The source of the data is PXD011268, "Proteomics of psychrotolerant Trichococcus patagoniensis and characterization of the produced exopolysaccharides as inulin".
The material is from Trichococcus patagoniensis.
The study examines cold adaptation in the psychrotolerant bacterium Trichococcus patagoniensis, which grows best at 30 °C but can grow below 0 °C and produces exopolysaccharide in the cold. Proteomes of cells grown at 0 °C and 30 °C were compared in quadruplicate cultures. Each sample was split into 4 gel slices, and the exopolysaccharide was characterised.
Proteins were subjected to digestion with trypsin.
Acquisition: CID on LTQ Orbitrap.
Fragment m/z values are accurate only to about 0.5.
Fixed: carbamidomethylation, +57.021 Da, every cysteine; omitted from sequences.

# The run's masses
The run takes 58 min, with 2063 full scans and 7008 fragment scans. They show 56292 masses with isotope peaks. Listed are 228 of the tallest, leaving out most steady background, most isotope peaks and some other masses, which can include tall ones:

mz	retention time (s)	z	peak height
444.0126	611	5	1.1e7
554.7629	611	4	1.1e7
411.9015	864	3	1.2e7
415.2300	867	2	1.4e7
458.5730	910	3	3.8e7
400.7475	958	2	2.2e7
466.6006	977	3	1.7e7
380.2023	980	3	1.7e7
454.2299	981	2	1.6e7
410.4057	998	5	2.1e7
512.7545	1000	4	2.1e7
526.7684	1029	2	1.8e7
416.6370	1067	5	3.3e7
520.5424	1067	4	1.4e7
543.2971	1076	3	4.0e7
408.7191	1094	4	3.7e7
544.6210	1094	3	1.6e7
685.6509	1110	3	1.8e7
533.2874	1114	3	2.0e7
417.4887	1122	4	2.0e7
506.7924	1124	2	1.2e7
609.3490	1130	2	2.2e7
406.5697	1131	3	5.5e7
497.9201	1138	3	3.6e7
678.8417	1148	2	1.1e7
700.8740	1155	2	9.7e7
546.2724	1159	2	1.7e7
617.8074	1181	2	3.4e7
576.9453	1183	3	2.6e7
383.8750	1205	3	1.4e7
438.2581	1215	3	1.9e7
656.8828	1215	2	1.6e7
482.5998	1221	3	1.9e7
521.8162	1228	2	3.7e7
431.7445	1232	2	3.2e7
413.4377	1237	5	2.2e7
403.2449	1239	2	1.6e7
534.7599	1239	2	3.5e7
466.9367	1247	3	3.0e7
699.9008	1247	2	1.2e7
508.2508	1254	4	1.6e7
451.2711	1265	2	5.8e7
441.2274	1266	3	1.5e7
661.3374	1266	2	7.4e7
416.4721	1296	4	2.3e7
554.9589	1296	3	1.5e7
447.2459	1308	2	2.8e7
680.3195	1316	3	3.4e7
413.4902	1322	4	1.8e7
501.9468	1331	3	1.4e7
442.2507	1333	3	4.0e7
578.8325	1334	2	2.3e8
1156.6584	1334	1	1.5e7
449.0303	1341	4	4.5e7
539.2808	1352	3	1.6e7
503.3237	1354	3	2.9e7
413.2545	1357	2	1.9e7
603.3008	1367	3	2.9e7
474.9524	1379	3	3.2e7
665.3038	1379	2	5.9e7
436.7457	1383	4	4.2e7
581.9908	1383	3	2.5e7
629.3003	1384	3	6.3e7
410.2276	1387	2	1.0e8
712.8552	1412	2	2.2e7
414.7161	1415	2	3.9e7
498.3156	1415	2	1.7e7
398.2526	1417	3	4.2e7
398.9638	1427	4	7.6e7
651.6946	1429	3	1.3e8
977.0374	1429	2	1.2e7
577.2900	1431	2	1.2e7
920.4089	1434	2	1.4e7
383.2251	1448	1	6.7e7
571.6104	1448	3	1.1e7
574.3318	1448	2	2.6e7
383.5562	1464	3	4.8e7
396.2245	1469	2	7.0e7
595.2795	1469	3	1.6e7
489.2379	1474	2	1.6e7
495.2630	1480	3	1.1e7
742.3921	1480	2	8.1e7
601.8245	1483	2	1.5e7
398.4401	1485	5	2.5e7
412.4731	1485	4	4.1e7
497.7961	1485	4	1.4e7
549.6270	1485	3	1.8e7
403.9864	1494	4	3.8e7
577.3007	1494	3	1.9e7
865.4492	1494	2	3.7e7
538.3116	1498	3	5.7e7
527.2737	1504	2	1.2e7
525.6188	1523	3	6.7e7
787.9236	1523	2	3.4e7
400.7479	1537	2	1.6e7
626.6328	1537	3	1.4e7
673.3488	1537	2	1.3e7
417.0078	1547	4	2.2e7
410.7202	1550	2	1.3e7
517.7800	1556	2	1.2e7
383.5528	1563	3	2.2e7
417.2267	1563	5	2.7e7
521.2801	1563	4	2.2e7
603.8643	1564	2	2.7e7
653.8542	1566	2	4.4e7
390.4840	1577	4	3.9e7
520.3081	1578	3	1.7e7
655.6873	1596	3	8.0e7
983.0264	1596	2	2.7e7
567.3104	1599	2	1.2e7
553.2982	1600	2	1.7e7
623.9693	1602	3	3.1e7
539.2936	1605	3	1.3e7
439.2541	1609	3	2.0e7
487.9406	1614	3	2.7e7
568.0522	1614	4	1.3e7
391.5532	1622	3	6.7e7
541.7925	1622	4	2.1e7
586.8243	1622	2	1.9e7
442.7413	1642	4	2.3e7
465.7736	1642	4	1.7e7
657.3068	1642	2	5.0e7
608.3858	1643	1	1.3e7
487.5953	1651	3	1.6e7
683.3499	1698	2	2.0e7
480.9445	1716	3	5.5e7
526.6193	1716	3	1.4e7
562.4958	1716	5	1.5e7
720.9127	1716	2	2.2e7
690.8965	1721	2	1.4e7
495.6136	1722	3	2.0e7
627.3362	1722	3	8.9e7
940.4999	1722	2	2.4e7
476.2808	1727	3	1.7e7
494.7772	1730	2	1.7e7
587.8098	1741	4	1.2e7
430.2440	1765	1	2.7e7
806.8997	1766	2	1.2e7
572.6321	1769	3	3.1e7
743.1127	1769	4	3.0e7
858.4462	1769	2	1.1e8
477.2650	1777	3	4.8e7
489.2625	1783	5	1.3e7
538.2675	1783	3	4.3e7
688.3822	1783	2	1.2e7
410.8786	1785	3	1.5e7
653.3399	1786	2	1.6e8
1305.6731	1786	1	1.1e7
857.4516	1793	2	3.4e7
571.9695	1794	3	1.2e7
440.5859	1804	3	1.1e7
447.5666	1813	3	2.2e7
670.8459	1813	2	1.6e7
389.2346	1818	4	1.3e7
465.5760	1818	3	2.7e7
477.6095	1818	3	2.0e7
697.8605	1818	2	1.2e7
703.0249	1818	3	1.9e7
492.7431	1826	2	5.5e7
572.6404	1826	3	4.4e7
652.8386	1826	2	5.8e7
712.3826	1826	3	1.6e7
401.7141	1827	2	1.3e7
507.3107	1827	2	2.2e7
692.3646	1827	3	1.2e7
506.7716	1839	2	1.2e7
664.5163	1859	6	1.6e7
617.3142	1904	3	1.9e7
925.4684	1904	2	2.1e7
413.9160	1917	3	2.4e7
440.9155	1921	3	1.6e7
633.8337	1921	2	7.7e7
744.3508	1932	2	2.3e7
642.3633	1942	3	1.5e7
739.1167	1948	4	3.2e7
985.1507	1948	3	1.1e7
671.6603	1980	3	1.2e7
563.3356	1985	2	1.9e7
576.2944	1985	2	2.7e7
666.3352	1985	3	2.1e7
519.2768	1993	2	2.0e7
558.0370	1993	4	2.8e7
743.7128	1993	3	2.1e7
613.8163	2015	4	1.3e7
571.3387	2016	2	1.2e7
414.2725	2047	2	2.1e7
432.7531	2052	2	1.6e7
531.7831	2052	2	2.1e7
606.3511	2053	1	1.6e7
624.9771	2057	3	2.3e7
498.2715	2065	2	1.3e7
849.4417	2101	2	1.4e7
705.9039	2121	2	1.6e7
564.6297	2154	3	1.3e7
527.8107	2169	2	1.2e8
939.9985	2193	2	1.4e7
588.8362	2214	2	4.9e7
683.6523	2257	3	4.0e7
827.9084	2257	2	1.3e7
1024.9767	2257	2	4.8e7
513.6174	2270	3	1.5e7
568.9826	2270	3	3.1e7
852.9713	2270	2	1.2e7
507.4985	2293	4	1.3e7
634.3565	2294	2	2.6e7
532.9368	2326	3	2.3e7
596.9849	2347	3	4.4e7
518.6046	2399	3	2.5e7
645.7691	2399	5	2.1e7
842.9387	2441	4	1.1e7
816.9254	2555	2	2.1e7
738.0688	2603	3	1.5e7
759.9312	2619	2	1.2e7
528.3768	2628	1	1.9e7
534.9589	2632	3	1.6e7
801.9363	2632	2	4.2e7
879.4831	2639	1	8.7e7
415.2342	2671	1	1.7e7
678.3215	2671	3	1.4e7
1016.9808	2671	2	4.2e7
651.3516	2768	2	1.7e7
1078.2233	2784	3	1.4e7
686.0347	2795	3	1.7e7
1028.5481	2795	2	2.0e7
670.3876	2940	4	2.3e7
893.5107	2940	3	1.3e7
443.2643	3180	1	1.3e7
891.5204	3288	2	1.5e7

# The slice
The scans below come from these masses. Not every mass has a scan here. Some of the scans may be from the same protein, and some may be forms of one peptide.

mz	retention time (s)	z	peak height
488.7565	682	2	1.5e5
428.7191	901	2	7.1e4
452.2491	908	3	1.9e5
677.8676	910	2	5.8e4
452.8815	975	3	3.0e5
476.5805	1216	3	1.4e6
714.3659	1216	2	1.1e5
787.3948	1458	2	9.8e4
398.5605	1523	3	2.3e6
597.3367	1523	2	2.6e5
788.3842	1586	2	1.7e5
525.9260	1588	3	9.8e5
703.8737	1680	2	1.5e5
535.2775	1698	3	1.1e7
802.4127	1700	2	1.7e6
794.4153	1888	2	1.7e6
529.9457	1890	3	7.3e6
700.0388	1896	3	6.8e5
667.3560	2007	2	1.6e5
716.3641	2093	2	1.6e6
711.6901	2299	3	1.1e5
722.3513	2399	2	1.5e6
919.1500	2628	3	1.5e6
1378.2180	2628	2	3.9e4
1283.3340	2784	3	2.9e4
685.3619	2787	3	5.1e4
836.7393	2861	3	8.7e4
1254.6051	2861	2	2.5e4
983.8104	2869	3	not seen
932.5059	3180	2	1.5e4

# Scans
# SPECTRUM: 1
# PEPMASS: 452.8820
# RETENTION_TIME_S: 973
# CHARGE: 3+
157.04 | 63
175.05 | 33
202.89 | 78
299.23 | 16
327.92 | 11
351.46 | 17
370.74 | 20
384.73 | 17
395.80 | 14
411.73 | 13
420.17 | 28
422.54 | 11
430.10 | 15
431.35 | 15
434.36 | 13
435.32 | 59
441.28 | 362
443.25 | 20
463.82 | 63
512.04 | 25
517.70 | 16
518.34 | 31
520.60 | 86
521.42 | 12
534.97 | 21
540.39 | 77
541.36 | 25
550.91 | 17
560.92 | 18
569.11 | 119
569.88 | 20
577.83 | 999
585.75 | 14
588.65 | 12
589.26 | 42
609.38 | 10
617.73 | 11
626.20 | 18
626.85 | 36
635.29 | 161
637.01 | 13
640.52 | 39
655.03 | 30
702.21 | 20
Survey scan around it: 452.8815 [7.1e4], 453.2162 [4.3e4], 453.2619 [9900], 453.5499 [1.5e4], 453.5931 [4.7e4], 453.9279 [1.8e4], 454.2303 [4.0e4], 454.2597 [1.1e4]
Putative peptide: SDNNSHIAWQGK
Conf.: 99%
Lower-ranked matches: none close
Source protein: Glycosyltransferase involved in cell wall biosynthesis (C8U37_10241, A0A2T5IQ42)
Peak assignments: 589.26 y5, 702.21 y6 +I, 463.82 y8++ +SH, 520.60 y9++ +N, 577.83 y10++ +N, 635.29 y11++ +D, 202.89 b2 +SD, 655.03 b6, 175.05 a2

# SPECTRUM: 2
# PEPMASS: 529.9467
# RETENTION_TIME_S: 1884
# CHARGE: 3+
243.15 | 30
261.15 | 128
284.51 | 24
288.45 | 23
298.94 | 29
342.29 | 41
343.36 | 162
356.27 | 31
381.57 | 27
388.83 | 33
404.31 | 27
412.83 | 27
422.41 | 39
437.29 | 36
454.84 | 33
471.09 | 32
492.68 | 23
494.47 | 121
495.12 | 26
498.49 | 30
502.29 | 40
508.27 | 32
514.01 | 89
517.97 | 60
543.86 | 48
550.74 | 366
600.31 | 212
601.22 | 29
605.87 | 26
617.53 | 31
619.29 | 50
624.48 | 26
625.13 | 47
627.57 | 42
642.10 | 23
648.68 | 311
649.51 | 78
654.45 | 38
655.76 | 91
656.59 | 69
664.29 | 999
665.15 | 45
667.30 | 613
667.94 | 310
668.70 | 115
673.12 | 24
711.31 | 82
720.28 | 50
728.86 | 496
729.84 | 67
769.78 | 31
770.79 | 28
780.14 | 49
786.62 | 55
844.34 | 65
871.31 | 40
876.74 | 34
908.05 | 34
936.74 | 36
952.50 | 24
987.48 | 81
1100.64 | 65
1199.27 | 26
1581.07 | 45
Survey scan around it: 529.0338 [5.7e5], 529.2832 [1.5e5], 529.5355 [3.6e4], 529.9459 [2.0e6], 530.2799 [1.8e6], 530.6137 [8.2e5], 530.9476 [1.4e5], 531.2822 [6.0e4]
Putative peptide: MEQVLYLGSYTKR
Conf.: 99%
Lower-ranked matches: none close
Source protein: 6-phosphogluconolactonase (C8U37_105129, A0A2T5IN36)
Peak assignments: 404.31 y3 +TKR, 654.45 y5 +SY, 711.31 y6 +G, 356.27 y6++, 412.83 y7++ +L, 987.48 y8 +Y, 494.47 y8++, 1100.64 y9 +L, 550.74 y9++, 600.31 y10++ +V, 664.29 y11++ +Q, 728.86 y12++ +E, 261.15 b2 +ME, 243.15 b2-H2O, 471.09 b4-NH3, 502.29 b9-H2O++, 655.76 y11-H2O++ or y11-NH3++

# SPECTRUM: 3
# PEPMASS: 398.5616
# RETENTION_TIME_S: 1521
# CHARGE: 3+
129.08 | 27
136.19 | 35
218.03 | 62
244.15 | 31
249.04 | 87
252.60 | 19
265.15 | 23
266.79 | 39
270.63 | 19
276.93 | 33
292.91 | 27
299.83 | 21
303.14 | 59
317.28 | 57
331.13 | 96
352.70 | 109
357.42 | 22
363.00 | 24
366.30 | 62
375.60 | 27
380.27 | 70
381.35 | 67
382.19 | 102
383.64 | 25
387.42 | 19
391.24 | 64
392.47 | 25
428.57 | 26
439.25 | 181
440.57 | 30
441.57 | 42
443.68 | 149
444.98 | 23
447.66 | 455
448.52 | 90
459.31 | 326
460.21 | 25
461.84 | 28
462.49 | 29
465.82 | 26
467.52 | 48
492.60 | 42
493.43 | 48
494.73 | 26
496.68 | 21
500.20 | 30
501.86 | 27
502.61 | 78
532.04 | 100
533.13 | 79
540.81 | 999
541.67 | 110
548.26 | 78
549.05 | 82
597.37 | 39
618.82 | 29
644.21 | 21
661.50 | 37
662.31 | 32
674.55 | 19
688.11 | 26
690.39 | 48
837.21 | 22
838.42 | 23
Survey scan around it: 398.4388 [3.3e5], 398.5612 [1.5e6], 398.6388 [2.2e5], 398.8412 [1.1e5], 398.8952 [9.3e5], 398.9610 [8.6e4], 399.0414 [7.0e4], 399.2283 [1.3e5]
Putative peptide: IYRVEAAFPK
Conf.: 99%
Lower-ranked matches: none close
Source protein: tRNA (guanine-N(7)-)-methyltransferase (trmB, A0A2T5IQW2)
Peak assignments: 244.15 y2 +PK, 391.24 y3 +F, 459.31 y8++, 540.81 y9++ +Y, 276.93 b2 +IY, 331.13 b5++ +RVE, 249.04 a2, 532.04 b4 or y9-H2O++

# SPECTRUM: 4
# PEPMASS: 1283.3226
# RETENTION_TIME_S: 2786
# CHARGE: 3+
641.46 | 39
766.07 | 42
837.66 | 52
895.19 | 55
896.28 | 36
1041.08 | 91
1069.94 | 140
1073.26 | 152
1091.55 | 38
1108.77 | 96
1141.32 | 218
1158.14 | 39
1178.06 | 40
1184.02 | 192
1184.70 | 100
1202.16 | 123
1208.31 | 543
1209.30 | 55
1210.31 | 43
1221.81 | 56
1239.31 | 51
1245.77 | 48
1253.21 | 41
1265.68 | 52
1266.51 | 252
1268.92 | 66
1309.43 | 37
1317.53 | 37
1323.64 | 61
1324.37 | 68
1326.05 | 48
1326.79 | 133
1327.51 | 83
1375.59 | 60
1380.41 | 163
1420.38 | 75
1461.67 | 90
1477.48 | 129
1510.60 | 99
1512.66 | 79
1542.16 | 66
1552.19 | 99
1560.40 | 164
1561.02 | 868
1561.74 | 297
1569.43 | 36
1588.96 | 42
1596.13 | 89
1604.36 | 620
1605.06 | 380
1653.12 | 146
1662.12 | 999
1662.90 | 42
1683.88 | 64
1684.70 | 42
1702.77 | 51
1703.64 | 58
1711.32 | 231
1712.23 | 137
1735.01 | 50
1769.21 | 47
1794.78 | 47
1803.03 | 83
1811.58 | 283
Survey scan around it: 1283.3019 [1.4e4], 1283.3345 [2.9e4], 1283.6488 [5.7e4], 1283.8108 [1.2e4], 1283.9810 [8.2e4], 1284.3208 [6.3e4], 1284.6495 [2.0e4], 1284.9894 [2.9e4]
Putative peptide: LIAEVDSPTYLDLSADKETLYAISKTDEGGGITSFK
Conf.: 99%
Lower-ranked matches: none close
Source protein: 6-phosphogluconolactonase (C8U37_105129, A0A2T5IN36)
Peak assignments: 895.19 y9, 1239.31 y12 +KTD, 1326.79 y13 +S, 1510.60 y15 +AI, 1073.26 y20++, 1266.51 y24++, 1323.64 y25++ +D, 1380.41 y26++ +L, 1461.67 y27++ +Y, 1561.02 y29++ +PT, 1604.36 y30++ +S, 1069.94 y30+++, 1662.12 y31++ +D, 1711.32 y32++ +V, 1141.32 y32+++, 1811.58 y34++ +AE, 1208.31 y34+++, 1317.53 b12, 1703.64 b16, 1477.48 b27++, 1683.88 b32++, 1309.43 y13-NH3, 1041.08 y29+++ or b29-H2O+++, 1552.19 y29-NH3++ or y29-H2O++, 1561.74 b29-NH3++ or b29-H2O++, 1653.12 y31-NH3++ or y31-H2O++, 896.28 y9 isotope

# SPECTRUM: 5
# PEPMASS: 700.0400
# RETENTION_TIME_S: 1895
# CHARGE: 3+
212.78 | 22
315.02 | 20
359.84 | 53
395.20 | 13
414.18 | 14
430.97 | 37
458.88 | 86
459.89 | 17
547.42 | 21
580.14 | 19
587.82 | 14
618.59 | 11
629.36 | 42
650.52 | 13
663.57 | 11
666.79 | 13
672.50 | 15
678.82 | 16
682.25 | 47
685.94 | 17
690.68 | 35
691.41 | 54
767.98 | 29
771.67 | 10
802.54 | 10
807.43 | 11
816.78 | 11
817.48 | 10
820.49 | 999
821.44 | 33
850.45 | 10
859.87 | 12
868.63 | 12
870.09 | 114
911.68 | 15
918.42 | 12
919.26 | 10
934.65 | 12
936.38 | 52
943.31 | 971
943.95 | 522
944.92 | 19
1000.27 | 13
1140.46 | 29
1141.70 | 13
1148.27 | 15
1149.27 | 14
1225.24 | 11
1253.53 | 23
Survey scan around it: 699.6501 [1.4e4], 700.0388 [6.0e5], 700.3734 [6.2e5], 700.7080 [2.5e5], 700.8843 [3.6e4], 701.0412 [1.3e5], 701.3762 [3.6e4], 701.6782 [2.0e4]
Putative peptide: VIFVPTATNSNKYVELM[+15.9949]R
Conf.: 99%
Lower-ranked matches: none close
Source protein: Glycosyltransferase involved in cell wall biosynthesis (C8U37_10241, A0A2T5IQ42)
Peak assignments: 820.49 y14++, 870.09 y15++ +V, 943.95 y16++ +F, 212.78 b2 +VI, 359.84 b3 +F, 458.88 b4 +V, 767.98 b14++, 936.38 y7-H2O, 430.97 a4, 459.89 b4 isotope

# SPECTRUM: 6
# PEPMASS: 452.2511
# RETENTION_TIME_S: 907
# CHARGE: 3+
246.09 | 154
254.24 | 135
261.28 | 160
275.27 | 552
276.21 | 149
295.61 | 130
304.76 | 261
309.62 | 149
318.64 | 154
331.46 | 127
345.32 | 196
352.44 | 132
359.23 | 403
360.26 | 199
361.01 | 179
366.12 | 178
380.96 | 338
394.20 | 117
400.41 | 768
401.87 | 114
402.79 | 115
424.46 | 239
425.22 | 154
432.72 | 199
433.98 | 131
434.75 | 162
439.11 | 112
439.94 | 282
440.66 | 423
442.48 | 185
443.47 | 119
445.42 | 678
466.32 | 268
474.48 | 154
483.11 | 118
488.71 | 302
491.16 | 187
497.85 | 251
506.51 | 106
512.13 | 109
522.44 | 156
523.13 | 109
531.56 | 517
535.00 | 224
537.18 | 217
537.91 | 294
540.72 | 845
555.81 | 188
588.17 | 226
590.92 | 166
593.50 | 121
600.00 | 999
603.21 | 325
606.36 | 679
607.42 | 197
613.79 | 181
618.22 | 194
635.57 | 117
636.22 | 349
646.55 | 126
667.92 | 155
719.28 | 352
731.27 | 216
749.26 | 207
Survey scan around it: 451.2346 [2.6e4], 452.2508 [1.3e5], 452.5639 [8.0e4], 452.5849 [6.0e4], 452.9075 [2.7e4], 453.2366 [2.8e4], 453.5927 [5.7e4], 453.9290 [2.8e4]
Putative peptide: GVHQITLDTDKK
Conf.: 99%
Lower-ranked matches: none close
Source protein: 6-phosphogluconolactonase (C8U37_105129, A0A2T5IN36)
Peak assignments: 275.27 y2 +KK, 491.16 y4 +TD, 606.36 y5 +D, 719.28 y6 +L, 531.56 y9++ +QIT, 600.00 y10++ +H, 400.41 y10+++, 636.22 b6, 318.64 b6++, 749.26 b7 +L, 432.72 b8++ +D, 483.11 b9++ +T, 540.72 b10++ +D, 607.42 y5 isotope

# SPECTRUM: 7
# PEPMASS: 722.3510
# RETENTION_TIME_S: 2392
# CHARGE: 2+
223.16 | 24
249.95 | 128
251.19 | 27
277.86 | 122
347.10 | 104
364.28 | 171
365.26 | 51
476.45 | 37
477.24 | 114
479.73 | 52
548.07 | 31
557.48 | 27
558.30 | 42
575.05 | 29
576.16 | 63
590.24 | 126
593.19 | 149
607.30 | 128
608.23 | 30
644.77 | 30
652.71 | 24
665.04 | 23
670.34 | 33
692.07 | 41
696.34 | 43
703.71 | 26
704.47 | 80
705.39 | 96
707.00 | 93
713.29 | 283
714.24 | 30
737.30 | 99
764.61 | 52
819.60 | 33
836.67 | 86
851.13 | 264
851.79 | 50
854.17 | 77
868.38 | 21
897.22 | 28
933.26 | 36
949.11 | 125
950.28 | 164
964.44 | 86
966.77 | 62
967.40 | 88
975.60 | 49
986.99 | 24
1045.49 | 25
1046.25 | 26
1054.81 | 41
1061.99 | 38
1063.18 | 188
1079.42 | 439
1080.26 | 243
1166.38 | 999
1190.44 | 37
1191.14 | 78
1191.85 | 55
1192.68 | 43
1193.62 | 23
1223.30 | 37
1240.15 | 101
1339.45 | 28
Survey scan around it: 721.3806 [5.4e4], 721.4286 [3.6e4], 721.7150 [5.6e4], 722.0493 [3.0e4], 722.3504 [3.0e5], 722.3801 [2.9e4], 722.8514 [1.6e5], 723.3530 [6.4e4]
Putative peptide: NYSDINFLICGK
Conf.: 99%
Lower-ranked matches: none close
Source protein: Glycosyltransferase involved in cell wall biosynthesis (C8U37_10241, A0A2T5IQ42)
Peak assignments: 364.28 y3 +CGK, 477.24 y4 +I, 590.24 y5 +L, 737.30 y6 +F, 851.13 y7 +N, 964.44 y8 +I, 1079.42 y9 +D, 1166.38 y10 +S, 277.86 b2 +NY, 593.19 b5 +SDI, 707.00 b6 +N, 854.17 b7 +F, 967.40 b8 +L, 575.05 b5-H2O, 576.16 b5-NH3, 950.28 b8-NH3, 1223.30 b10-NH3, 249.95 a2, 347.10 b3-H2O or y3-NH3, 713.29 precursor-H2O++, 365.26 y3 isotope, 1080.26 y9 isotope

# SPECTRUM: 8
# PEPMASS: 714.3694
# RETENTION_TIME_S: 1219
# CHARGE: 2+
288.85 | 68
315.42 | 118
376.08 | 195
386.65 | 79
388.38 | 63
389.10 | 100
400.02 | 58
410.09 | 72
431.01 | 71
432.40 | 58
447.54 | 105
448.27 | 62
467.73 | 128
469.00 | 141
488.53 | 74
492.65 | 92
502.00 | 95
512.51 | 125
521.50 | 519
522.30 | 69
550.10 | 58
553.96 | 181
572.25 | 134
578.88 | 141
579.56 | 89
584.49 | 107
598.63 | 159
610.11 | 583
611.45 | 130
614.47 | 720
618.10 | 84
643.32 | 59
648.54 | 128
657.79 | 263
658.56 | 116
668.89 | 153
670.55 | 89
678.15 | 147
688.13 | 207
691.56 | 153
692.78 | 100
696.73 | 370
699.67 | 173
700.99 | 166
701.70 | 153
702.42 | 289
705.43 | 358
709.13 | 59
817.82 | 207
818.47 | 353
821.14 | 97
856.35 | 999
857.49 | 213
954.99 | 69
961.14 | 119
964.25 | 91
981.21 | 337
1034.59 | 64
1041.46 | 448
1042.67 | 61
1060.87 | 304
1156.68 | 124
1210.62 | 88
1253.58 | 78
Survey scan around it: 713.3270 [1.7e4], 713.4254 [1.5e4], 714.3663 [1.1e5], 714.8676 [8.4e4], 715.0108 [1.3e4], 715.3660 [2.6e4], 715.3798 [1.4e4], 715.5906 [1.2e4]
Putative peptide: ISADGKFVYASNR
Conf.: 99%
Lower-ranked matches: none close
Source protein: 6-phosphogluconolactonase (C8U37_105129, A0A2T5IN36)
Peak assignments: 288.85 y2 +NR, 376.08 y3 +S, 610.11 y5 +YA, 709.13 y6 +V, 856.35 y7 +F, 492.65 y8++ +K, 1041.46 y9 +G, 521.50 y9++, 1156.68 y10 +D, 578.88 y10++, 614.47 y11++ +A, 657.79 y12++ +S, 572.25 b6, 818.47 b8 +FV, 981.21 b9 +Y, 1253.58 b12 +ASN, 964.25 b9-NH3, 1034.59 b10-H2O, 705.43 precursor-H2O++, 857.49 y7 isotope

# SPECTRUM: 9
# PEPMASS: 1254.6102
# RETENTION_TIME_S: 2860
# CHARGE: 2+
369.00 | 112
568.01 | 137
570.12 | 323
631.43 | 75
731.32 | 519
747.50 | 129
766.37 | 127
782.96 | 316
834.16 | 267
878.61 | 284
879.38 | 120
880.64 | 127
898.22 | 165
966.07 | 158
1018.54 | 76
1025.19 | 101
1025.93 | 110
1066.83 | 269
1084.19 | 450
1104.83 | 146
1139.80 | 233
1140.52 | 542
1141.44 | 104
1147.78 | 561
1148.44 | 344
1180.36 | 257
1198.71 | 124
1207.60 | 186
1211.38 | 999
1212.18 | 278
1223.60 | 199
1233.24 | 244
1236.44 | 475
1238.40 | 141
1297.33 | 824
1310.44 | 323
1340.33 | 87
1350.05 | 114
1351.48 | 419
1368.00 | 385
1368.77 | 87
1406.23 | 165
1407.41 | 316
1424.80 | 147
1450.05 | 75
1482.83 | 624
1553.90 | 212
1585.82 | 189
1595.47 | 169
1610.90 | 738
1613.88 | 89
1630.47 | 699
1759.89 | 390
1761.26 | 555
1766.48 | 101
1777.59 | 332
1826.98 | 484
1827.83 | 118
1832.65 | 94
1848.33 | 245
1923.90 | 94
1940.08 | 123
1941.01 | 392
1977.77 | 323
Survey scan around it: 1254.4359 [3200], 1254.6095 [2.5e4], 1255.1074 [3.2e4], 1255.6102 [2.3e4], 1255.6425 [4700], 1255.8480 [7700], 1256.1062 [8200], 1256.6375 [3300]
Putative peptide: NVQLLNTDGENVADFFAEGEVAR
Conf.: 99%
Lower-ranked matches: none close
Source protein: tRNA (guanine-N(7)-)-methyltransferase (trmB, A0A2T5IQW2)
Peak assignments: 731.32 y7, 1025.19 y9 +FF, 1140.52 y10 +D, 1211.38 y11 +A, 1310.44 y12 +V, 1610.90 y15 +GEN, 1826.98 y17 +TD, 1941.01 y18 +N, 1147.78 y21++ +QLL, 568.01 b5, 898.22 b8 +NTD, 1297.33 b12, 1630.47 b15 +ADF, 1777.59 b16 +F, 1977.77 b18 +AE, 1018.54 y19-H2O++, 766.37 b7-NH3, 1180.36 b11-H2O, 1351.48 b13-NH3, 1084.19 b10 or y20++, 1141.44 y10 isotope, 1212.18 y11 isotope, 1827.83 y17 isotope

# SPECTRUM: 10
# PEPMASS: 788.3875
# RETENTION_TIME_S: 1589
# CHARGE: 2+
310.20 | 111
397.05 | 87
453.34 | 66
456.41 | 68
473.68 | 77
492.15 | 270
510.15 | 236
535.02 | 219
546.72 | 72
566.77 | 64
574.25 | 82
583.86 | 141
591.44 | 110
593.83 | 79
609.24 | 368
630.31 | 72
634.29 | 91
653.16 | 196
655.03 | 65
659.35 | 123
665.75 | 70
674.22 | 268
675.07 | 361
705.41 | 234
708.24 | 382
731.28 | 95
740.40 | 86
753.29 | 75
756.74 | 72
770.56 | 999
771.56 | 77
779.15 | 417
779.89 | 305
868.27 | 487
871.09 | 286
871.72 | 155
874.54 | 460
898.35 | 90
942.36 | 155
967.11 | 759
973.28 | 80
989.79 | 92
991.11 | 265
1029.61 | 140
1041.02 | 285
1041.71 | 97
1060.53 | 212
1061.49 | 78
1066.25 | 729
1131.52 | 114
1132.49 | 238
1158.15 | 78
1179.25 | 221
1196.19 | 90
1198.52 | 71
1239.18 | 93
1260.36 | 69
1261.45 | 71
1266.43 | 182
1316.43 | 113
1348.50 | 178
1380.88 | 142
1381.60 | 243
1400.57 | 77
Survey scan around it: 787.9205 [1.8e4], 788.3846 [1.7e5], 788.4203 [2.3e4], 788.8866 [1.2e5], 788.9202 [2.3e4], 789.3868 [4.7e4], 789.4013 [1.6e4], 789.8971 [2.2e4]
Putative peptide: GHDSLVVYAVSEDGK
Conf.: 99%
Lower-ranked matches: none close
Source protein: 6-phosphogluconolactonase (C8U37_105129, A0A2T5IN36)
Peak assignments: 535.02 y5, 634.29 y6 +V, 705.41 y7 +A, 868.27 y8 +Y, 967.11 y9 +V, 1066.25 y10 +V, 1179.25 y11 +L, 1266.43 y12 +S, 1381.60 y13 +D, 310.20 b3 +GHD, 397.05 b4 +S, 510.15 b5 +L, 609.24 b6 +V, 708.24 b7 +V, 871.09 b8 +Y, 942.36 b9 +A, 492.15 b5-H2O, 779.15 precursor-H2O++

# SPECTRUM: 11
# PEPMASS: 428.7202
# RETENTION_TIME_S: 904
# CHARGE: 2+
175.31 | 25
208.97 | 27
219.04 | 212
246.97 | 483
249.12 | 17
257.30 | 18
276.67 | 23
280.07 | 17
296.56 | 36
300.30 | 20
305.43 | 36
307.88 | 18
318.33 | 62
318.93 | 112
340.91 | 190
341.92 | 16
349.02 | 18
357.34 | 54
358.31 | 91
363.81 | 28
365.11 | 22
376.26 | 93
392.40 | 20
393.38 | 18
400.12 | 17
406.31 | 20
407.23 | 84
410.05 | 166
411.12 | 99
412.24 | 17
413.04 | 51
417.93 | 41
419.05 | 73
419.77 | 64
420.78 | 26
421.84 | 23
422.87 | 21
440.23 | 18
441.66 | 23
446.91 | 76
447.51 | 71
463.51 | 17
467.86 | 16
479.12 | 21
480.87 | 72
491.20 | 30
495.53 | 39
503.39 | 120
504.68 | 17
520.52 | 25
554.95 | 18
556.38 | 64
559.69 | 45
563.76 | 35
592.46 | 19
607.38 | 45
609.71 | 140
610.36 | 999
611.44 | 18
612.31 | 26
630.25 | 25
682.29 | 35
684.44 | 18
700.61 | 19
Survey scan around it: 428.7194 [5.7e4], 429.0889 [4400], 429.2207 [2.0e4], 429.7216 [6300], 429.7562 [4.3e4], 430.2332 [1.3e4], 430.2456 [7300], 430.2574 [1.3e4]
Against scan 8, this peptide measures about 571.30 Da lighter. Shared peaks include that scan's y3 and y5. Moved by the same mass: scan 8's b8 to 246.97 (b2 here), b9 to 410.05 (b3 here), b12 to 682.29 (b6 here).
Putative peptide: FVYASNR
Conf.: 85%
Lower-ranked matches: none close
Source protein: 6-phosphogluconolactonase (C8U37_105129, A0A2T5IN36)
Peak assignments: 376.26 y3 +SNR, 610.36 y5 +YA, 246.97 b2 +FV, 410.05 b3 +Y, 682.29 b6 +ASN, 219.04 a2, 611.44 y5 isotope

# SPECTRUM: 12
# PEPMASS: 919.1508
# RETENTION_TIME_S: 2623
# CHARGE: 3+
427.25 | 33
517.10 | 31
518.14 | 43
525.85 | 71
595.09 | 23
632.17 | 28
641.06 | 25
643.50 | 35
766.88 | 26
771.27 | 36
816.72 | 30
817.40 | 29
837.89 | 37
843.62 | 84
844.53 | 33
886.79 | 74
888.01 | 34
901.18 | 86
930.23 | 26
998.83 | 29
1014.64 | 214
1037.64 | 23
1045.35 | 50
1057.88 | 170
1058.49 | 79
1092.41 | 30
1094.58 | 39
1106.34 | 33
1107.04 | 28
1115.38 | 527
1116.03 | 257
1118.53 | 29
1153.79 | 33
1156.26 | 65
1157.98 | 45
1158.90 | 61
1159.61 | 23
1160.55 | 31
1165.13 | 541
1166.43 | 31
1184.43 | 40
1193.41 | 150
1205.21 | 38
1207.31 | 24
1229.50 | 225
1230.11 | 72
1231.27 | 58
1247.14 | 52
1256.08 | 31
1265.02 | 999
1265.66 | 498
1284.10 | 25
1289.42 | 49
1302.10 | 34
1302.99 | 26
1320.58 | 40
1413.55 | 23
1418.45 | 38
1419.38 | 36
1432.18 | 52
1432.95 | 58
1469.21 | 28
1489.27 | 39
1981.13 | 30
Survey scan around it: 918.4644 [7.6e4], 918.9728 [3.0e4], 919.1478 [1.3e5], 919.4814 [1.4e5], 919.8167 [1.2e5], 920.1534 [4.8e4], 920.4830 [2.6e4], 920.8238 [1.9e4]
Relative to scan 4, the neutral mass is about 1092.52 Da lighter. Moved by the same mass, divided by the ion's charge: that scan's y29++ to 1014.64 (y18++ here), y30++ to 1057.88 (y19++ here), y31++ to 1115.38 (y20++ here), y32++ to 1165.13 (y21++ here), y34++ to 1265.02 (y23++ here).
Putative peptide: LIAEVDSPTYLDLSADKETLYAISK
Conf.: 90%
Lower-ranked matches: none close
Source protein: 6-phosphogluconolactonase (C8U37_105129, A0A2T5IN36)
Peak assignments: 1014.64 y18++, 1057.88 y19++ +S, 1115.38 y20++ +D, 1165.13 y21++ +V, 1229.50 y22++ +E, 1265.02 y23++ +A, 427.25 b4, 1205.21 b22++, 843.62 b16-H2O++

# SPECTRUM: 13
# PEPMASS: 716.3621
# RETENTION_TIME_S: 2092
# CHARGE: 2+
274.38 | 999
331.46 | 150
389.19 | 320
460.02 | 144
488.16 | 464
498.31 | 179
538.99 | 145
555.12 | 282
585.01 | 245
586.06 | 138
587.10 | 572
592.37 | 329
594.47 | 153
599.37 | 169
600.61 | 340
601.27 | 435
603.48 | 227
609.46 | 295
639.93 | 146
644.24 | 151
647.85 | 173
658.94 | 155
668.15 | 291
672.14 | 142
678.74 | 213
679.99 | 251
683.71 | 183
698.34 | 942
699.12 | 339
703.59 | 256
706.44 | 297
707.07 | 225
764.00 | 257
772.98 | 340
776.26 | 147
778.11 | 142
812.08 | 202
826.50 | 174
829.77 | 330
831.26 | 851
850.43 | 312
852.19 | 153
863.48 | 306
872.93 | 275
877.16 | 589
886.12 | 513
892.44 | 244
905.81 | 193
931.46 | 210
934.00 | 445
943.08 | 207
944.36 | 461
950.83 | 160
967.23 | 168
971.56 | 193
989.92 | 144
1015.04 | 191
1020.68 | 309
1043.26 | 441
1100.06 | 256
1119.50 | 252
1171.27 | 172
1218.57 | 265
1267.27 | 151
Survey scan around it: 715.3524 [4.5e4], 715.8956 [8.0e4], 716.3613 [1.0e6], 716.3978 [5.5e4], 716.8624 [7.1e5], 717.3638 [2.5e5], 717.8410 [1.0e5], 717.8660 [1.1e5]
Relative to scan 2, the neutral mass is about 156.11 Da lighter. Shifted by that mass: scan 2's y5 to 498.31 (y4 here), y6 to 555.12 (y5 here), y8 to 831.26 (y7 here), y9 to 944.36 (y8 here).
Putative peptide: MEQVLYLGSYTK
Conf.: 99%
Lower-ranked matches: none close
Source protein: 6-phosphogluconolactonase (C8U37_105129, A0A2T5IN36)
Peak assignments: 498.31 y4, 555.12 y5 +G, 668.15 y6 +L, 831.26 y7 +Y, 944.36 y8 +L, 1043.26 y9 +V, 1171.27 y10 +Q, 389.19 b3 +MEQ, 488.16 b4 +V, 601.27 b5 +L, 877.16 b7 +YL, 460.02 a4, 707.07 precursor-H2O++

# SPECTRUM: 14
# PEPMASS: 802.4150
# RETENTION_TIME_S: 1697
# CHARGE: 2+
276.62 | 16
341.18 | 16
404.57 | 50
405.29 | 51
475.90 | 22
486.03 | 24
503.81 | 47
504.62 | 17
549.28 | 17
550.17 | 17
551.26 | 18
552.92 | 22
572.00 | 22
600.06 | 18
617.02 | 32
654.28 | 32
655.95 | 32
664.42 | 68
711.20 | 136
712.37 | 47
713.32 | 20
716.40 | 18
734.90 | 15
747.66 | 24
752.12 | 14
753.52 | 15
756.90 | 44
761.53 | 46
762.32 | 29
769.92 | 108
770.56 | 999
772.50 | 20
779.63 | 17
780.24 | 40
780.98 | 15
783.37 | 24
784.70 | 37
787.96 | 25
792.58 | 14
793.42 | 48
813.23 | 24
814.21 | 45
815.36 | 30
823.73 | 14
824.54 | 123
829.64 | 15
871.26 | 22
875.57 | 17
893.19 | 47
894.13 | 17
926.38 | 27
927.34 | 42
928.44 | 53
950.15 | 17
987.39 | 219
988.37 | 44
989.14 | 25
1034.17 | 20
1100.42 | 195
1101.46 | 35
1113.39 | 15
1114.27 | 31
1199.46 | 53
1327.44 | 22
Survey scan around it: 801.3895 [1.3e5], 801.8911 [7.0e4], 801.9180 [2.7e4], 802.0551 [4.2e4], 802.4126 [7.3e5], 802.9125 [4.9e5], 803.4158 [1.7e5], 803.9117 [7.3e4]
Against scan 2, this peptide measures about 16.00 Da heavier. The peaks in common include that scan's y5, y6, y8, y9 and y11++.
Putative peptide: M[+15.9949]EQVLYLGSYTKR
Conf.: 99%
Lower-ranked matches: none close
Source protein: 6-phosphogluconolactonase (C8U37_105129, A0A2T5IN36)
Peak assignments: 654.28 y5, 711.20 y6 +G, 824.54 y7 +L, 987.39 y8 +Y, 1100.42 y9 +L, 1199.46 y10 +V, 1327.44 y11 +Q, 664.42 y11++, 617.02 b5, 780.24 b6 +Y, 893.19 b7 +L, 486.03 b4-H2O, 793.42 precursor-H2O++, 712.37 y6 isotope, 894.13 b7 isotope, 988.37 y8 isotope, 1101.46 y9 isotope

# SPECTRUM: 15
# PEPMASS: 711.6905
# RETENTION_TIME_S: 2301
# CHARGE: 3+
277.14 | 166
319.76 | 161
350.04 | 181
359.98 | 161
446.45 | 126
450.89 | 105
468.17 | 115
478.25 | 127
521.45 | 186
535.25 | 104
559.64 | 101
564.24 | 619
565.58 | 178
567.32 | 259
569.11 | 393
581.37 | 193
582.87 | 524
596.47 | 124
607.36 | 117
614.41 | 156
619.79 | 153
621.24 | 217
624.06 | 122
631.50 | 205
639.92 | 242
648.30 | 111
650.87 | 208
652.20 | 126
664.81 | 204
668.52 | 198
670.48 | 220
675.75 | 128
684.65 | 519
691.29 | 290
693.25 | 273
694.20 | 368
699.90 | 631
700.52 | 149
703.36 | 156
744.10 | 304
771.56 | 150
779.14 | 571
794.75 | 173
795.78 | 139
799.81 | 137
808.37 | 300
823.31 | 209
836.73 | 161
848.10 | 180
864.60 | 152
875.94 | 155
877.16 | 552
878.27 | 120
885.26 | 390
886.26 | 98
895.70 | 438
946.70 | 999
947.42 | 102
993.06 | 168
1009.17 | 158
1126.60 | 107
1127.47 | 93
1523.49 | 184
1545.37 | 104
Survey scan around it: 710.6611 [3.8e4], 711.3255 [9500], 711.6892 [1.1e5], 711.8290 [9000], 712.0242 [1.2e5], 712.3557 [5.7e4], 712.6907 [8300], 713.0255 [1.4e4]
Putative peptide: QLFEEM[+15.9949]TIHNSLDLVAEK
Conf.: 90%
Lower-ranked matches: none close
Source protein: Glycosyltransferase involved in cell wall biosynthesis (C8U37_10241, A0A2T5IQ42)
Peak assignments: 446.45 y4, 619.79 y11++, 670.48 y12++ +T, 744.10 y13++ +M[+15.9949], 808.37 y14++ +E, 946.70 y16++ +FE, 631.50 y16+++, 564.24 b9-H2O++, 621.24 b10-H2O++, 664.81 b11-H2O++, 779.14 b13-H2O++

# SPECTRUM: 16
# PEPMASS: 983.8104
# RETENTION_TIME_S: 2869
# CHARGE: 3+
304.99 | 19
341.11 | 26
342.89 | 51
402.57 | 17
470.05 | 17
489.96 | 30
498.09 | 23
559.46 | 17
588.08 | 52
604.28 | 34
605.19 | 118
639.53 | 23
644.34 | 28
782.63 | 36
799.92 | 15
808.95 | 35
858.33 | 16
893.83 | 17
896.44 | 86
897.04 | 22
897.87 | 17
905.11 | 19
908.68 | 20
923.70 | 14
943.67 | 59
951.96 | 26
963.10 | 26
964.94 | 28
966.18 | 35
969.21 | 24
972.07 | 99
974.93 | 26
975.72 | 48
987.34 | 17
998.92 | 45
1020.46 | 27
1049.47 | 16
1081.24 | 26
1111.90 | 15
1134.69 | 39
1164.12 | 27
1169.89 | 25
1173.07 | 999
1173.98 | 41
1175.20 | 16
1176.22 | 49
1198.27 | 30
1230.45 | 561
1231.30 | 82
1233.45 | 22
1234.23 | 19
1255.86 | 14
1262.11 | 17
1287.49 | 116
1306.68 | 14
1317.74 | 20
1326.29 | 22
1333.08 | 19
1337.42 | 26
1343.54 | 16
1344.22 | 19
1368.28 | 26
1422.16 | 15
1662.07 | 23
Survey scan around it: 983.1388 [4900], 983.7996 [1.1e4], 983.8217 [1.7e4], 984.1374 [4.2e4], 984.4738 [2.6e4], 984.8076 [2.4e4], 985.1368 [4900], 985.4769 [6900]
Putative peptide: DFNLDPSGQFVIAAHQDSDNLTLFER
Conf.: 90%
Lower-ranked matches: none close
Source protein: 6-phosphogluconolactonase (C8U37_105129, A0A2T5IN36)
Peak assignments: 808.95 y14++, 1081.24 y19++, 1173.07 y21++ +PS, 782.63 y21+++, 1230.45 y22++ +D, 1287.49 y23++ +L, 896.44 y24+++ +N, 605.19 b5, 972.07 b18++, 1164.12 y21-H2O++, 963.10 b18-H2O++, 1020.46 b19-H2O++

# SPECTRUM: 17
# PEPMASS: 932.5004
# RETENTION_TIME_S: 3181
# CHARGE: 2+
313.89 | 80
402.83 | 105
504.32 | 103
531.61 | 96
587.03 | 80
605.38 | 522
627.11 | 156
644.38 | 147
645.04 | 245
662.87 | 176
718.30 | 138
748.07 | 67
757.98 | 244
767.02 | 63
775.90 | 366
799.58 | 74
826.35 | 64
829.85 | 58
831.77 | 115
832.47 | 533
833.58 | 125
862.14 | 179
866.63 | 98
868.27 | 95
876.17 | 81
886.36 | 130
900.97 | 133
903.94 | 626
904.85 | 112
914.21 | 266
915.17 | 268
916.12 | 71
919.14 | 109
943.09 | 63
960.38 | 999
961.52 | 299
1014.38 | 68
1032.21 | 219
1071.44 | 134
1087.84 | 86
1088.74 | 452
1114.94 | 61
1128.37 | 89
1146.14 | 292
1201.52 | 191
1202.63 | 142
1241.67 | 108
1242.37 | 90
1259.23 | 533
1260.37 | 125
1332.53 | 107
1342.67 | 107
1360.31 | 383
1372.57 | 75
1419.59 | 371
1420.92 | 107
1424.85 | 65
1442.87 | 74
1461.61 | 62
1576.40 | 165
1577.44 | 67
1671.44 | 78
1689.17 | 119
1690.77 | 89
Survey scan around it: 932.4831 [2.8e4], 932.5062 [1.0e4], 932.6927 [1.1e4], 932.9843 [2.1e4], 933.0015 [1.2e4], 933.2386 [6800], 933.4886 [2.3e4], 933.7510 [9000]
Putative peptide: LSLMSMIQGANITTDLR
Conf.: 90%
Lower-ranked matches: none close
Source protein: Glycosyltransferase involved in cell wall biosynthesis (C8U37_10241, A0A2T5IQ42)
Peak assignments: 605.38 y5, 718.30 y6 +I, 960.38 y9 +GAN, 1088.74 y10 +Q, 1201.52 y11 +I, 1332.53 y12 +M, 1419.59 y13 +S, 775.90 y14++ +M, 313.89 b3 +LSL, 1032.21 b10, 1259.23 b12 +NI, 1360.31 b13 +T, 1461.61 b14 +T, 1071.44 y10-NH3, 767.02 y14-H2O++, 645.04 b6-H2O, 1014.38 b10-H2O, 1128.37 b11-H2O, 1242.37 b12-NH3, 1342.67 b13-H2O, 504.32 y4 or a5, 832.47 y7 or y15++, 886.36 b8-H2O or y8-NH3, 961.52 y9 isotope, 1202.63 y11 isotope, 1260.37 b12 isotope

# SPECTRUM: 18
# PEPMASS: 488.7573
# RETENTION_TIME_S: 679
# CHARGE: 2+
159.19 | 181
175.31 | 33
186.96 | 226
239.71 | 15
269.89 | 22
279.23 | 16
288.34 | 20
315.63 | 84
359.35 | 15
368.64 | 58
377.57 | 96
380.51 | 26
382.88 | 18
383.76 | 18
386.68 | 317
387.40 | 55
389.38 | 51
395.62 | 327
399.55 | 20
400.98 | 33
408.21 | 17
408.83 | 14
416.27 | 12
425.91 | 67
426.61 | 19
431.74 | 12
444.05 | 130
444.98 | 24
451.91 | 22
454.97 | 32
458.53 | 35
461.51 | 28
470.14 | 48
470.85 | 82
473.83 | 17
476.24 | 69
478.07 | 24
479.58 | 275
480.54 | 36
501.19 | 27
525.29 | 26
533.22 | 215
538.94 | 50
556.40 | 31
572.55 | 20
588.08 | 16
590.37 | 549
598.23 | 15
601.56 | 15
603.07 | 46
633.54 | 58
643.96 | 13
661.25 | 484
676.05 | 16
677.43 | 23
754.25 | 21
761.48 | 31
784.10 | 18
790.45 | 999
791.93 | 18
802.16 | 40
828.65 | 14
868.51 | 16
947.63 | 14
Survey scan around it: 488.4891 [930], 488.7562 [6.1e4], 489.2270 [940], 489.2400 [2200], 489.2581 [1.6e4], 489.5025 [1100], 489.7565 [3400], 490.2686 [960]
Putative peptide: SVEAGGSTIR
Conf.: 99%
Lower-ranked matches: none close
Source protein: Formamidopyrimidine-DNA glycosylase (mutM, A0A2T5IQX8)
Peak assignments: 389.38 y3 +TIR, 476.24 y4 +S, 533.22 y5 +G, 590.37 y6 +G, 661.25 y7 +A, 790.45 y8 +E, 395.62 y8++, 186.96 b2 +SV, 444.05 b5 +EAG, 501.19 b6 +G, 802.16 b9 +STI, 386.68 y8-H2O++, 159.19 a2, 479.58 precursor-H2O++, 444.98 b5 isotope

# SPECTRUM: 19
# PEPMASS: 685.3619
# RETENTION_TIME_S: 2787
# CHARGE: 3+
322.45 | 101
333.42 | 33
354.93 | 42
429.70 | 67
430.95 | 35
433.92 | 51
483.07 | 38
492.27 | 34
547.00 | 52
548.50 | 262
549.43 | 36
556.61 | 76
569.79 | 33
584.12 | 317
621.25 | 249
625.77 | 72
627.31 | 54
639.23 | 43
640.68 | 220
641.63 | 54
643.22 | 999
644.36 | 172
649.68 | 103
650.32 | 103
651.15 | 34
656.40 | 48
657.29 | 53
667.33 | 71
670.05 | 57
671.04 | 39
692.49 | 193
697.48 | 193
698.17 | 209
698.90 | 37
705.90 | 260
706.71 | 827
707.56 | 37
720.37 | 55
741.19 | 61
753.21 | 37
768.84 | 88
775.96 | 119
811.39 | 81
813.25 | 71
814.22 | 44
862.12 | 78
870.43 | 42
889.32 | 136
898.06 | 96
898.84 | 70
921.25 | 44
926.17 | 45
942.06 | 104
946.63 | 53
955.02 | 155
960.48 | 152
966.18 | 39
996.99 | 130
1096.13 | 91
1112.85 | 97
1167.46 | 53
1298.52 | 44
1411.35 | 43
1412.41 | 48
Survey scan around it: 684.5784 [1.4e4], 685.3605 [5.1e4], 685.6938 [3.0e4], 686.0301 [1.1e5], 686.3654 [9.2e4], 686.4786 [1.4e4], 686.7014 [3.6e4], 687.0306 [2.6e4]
Putative peptide: SDIVHLNWFEGIPAGGTLK
Conf.: 99%
Lower-ranked matches: none close
Source protein: Glycosyltransferase involved in cell wall biosynthesis (C8U37_10241, A0A2T5IQ42)
Peak assignments: 643.22 y7, 322.45 y7++, 813.25 y9 +GI, 556.61 b9++, 621.25 b10++ +E, 1298.52 b11 +G, 649.68 b11++, 706.71 b12++ +I, 898.06 b17++, 811.39 y15-H2O++, 640.68 b11-H2O++, 697.48 b12-H2O++, 889.32 b17-NH3++ or b17-H2O++, 644.36 y7 isotope, 814.22 y9 isotope

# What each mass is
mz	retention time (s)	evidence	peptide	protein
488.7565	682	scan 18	SVEAGGSTIR	mutM
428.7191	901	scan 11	FVYASNR	6-phosphogluconolactonase (A0A2T5IN36)
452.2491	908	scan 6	GVHQITLDTDKK	6-phosphogluconolactonase (A0A2T5IN36)
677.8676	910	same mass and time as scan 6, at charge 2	GVHQITLDTDKK	6-phosphogluconolactonase (A0A2T5IN36)
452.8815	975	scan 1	SDNNSHIAWQGK	Glycosyltransferase involved in cell wall biosynthesis (A0A2T5IQ42)
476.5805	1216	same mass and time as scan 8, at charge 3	ISADGKFVYASNR	6-phosphogluconolactonase (A0A2T5IN36)
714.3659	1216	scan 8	ISADGKFVYASNR	6-phosphogluconolactonase (A0A2T5IN36)
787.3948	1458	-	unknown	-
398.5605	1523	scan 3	IYRVEAAFPK	trmB
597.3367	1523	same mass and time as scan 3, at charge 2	IYRVEAAFPK	trmB
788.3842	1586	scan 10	GHDSLVVYAVSEDGK	6-phosphogluconolactonase (A0A2T5IN36)
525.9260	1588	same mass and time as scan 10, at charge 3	GHDSLVVYAVSEDGK	6-phosphogluconolactonase (A0A2T5IN36)
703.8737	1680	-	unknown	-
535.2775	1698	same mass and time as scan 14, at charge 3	M[+15.9949]EQVLYLGSYTKR	6-phosphogluconolactonase (A0A2T5IN36)
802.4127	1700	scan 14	M[+15.9949]EQVLYLGSYTKR	6-phosphogluconolactonase (A0A2T5IN36)
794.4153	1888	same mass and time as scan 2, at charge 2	MEQVLYLGSYTKR	6-phosphogluconolactonase (A0A2T5IN36)
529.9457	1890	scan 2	MEQVLYLGSYTKR	6-phosphogluconolactonase (A0A2T5IN36)
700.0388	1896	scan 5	VIFVPTATNSNKYVELM[+15.9949]R	Glycosyltransferase involved in cell wall biosynthesis (A0A2T5IQ42)
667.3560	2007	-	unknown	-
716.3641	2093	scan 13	MEQVLYLGSYTK	6-phosphogluconolactonase (A0A2T5IN36)
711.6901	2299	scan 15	QLFEEM[+15.9949]TIHNSLDLVAEK	Glycosyltransferase involved in cell wall biosynthesis (A0A2T5IQ42)
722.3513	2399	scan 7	NYSDINFLICGK	Glycosyltransferase involved in cell wall biosynthesis (A0A2T5IQ42)
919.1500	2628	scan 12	LIAEVDSPTYLDLSADKETLYAISK	6-phosphogluconolactonase (A0A2T5IN36)
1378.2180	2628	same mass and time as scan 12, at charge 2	LIAEVDSPTYLDLSADKETLYAISK	6-phosphogluconolactonase (A0A2T5IN36)
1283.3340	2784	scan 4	LIAEVDSPTYLDLSADKETLYAISKTDEGGGITSFK	6-phosphogluconolactonase (A0A2T5IN36)
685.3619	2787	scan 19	SDIVHLNWFEGIPAGGTLK	Glycosyltransferase involved in cell wall biosynthesis (A0A2T5IQ42)
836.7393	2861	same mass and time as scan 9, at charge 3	NVQLLNTDGENVADFFAEGEVAR	trmB
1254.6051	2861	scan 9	NVQLLNTDGENVADFFAEGEVAR	trmB
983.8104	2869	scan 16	DFNLDPSGQFVIAAHQDSDNLTLFER	6-phosphogluconolactonase (A0A2T5IN36)
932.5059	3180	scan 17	LSLMSMIQGANITTDLR	Glycosyltransferase involved in cell wall biosynthesis (A0A2T5IQ42)

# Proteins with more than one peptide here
- Scans 1, 5, 7, 15, 17 and 19: 6 peptides of Glycosyltransferase involved in cell wall biosynthesis (C8U37_10241, A0A2T5IQ42). These scans cover residues 4-21, 43-61, 192-203, 211-227 and 314-343 of its 349 residues.
- Scans 2, 4, 6, 8, 10, 11, 12, 13, 14 and 16: 9 peptides of 6-phosphogluconolactonase (C8U37_105129, A0A2T5IN36). These scans cover residues 1-13, 17-28, 35-70, 250-277 and 294-319 of its 343 residues.
- Scans 3 and 9: 2 peptides of tRNA (guanine-N(7)-)-methyltransferase (trmB, A0A2T5IQW2). These scans cover residues 89-111 and 204-213 of its 221 residues.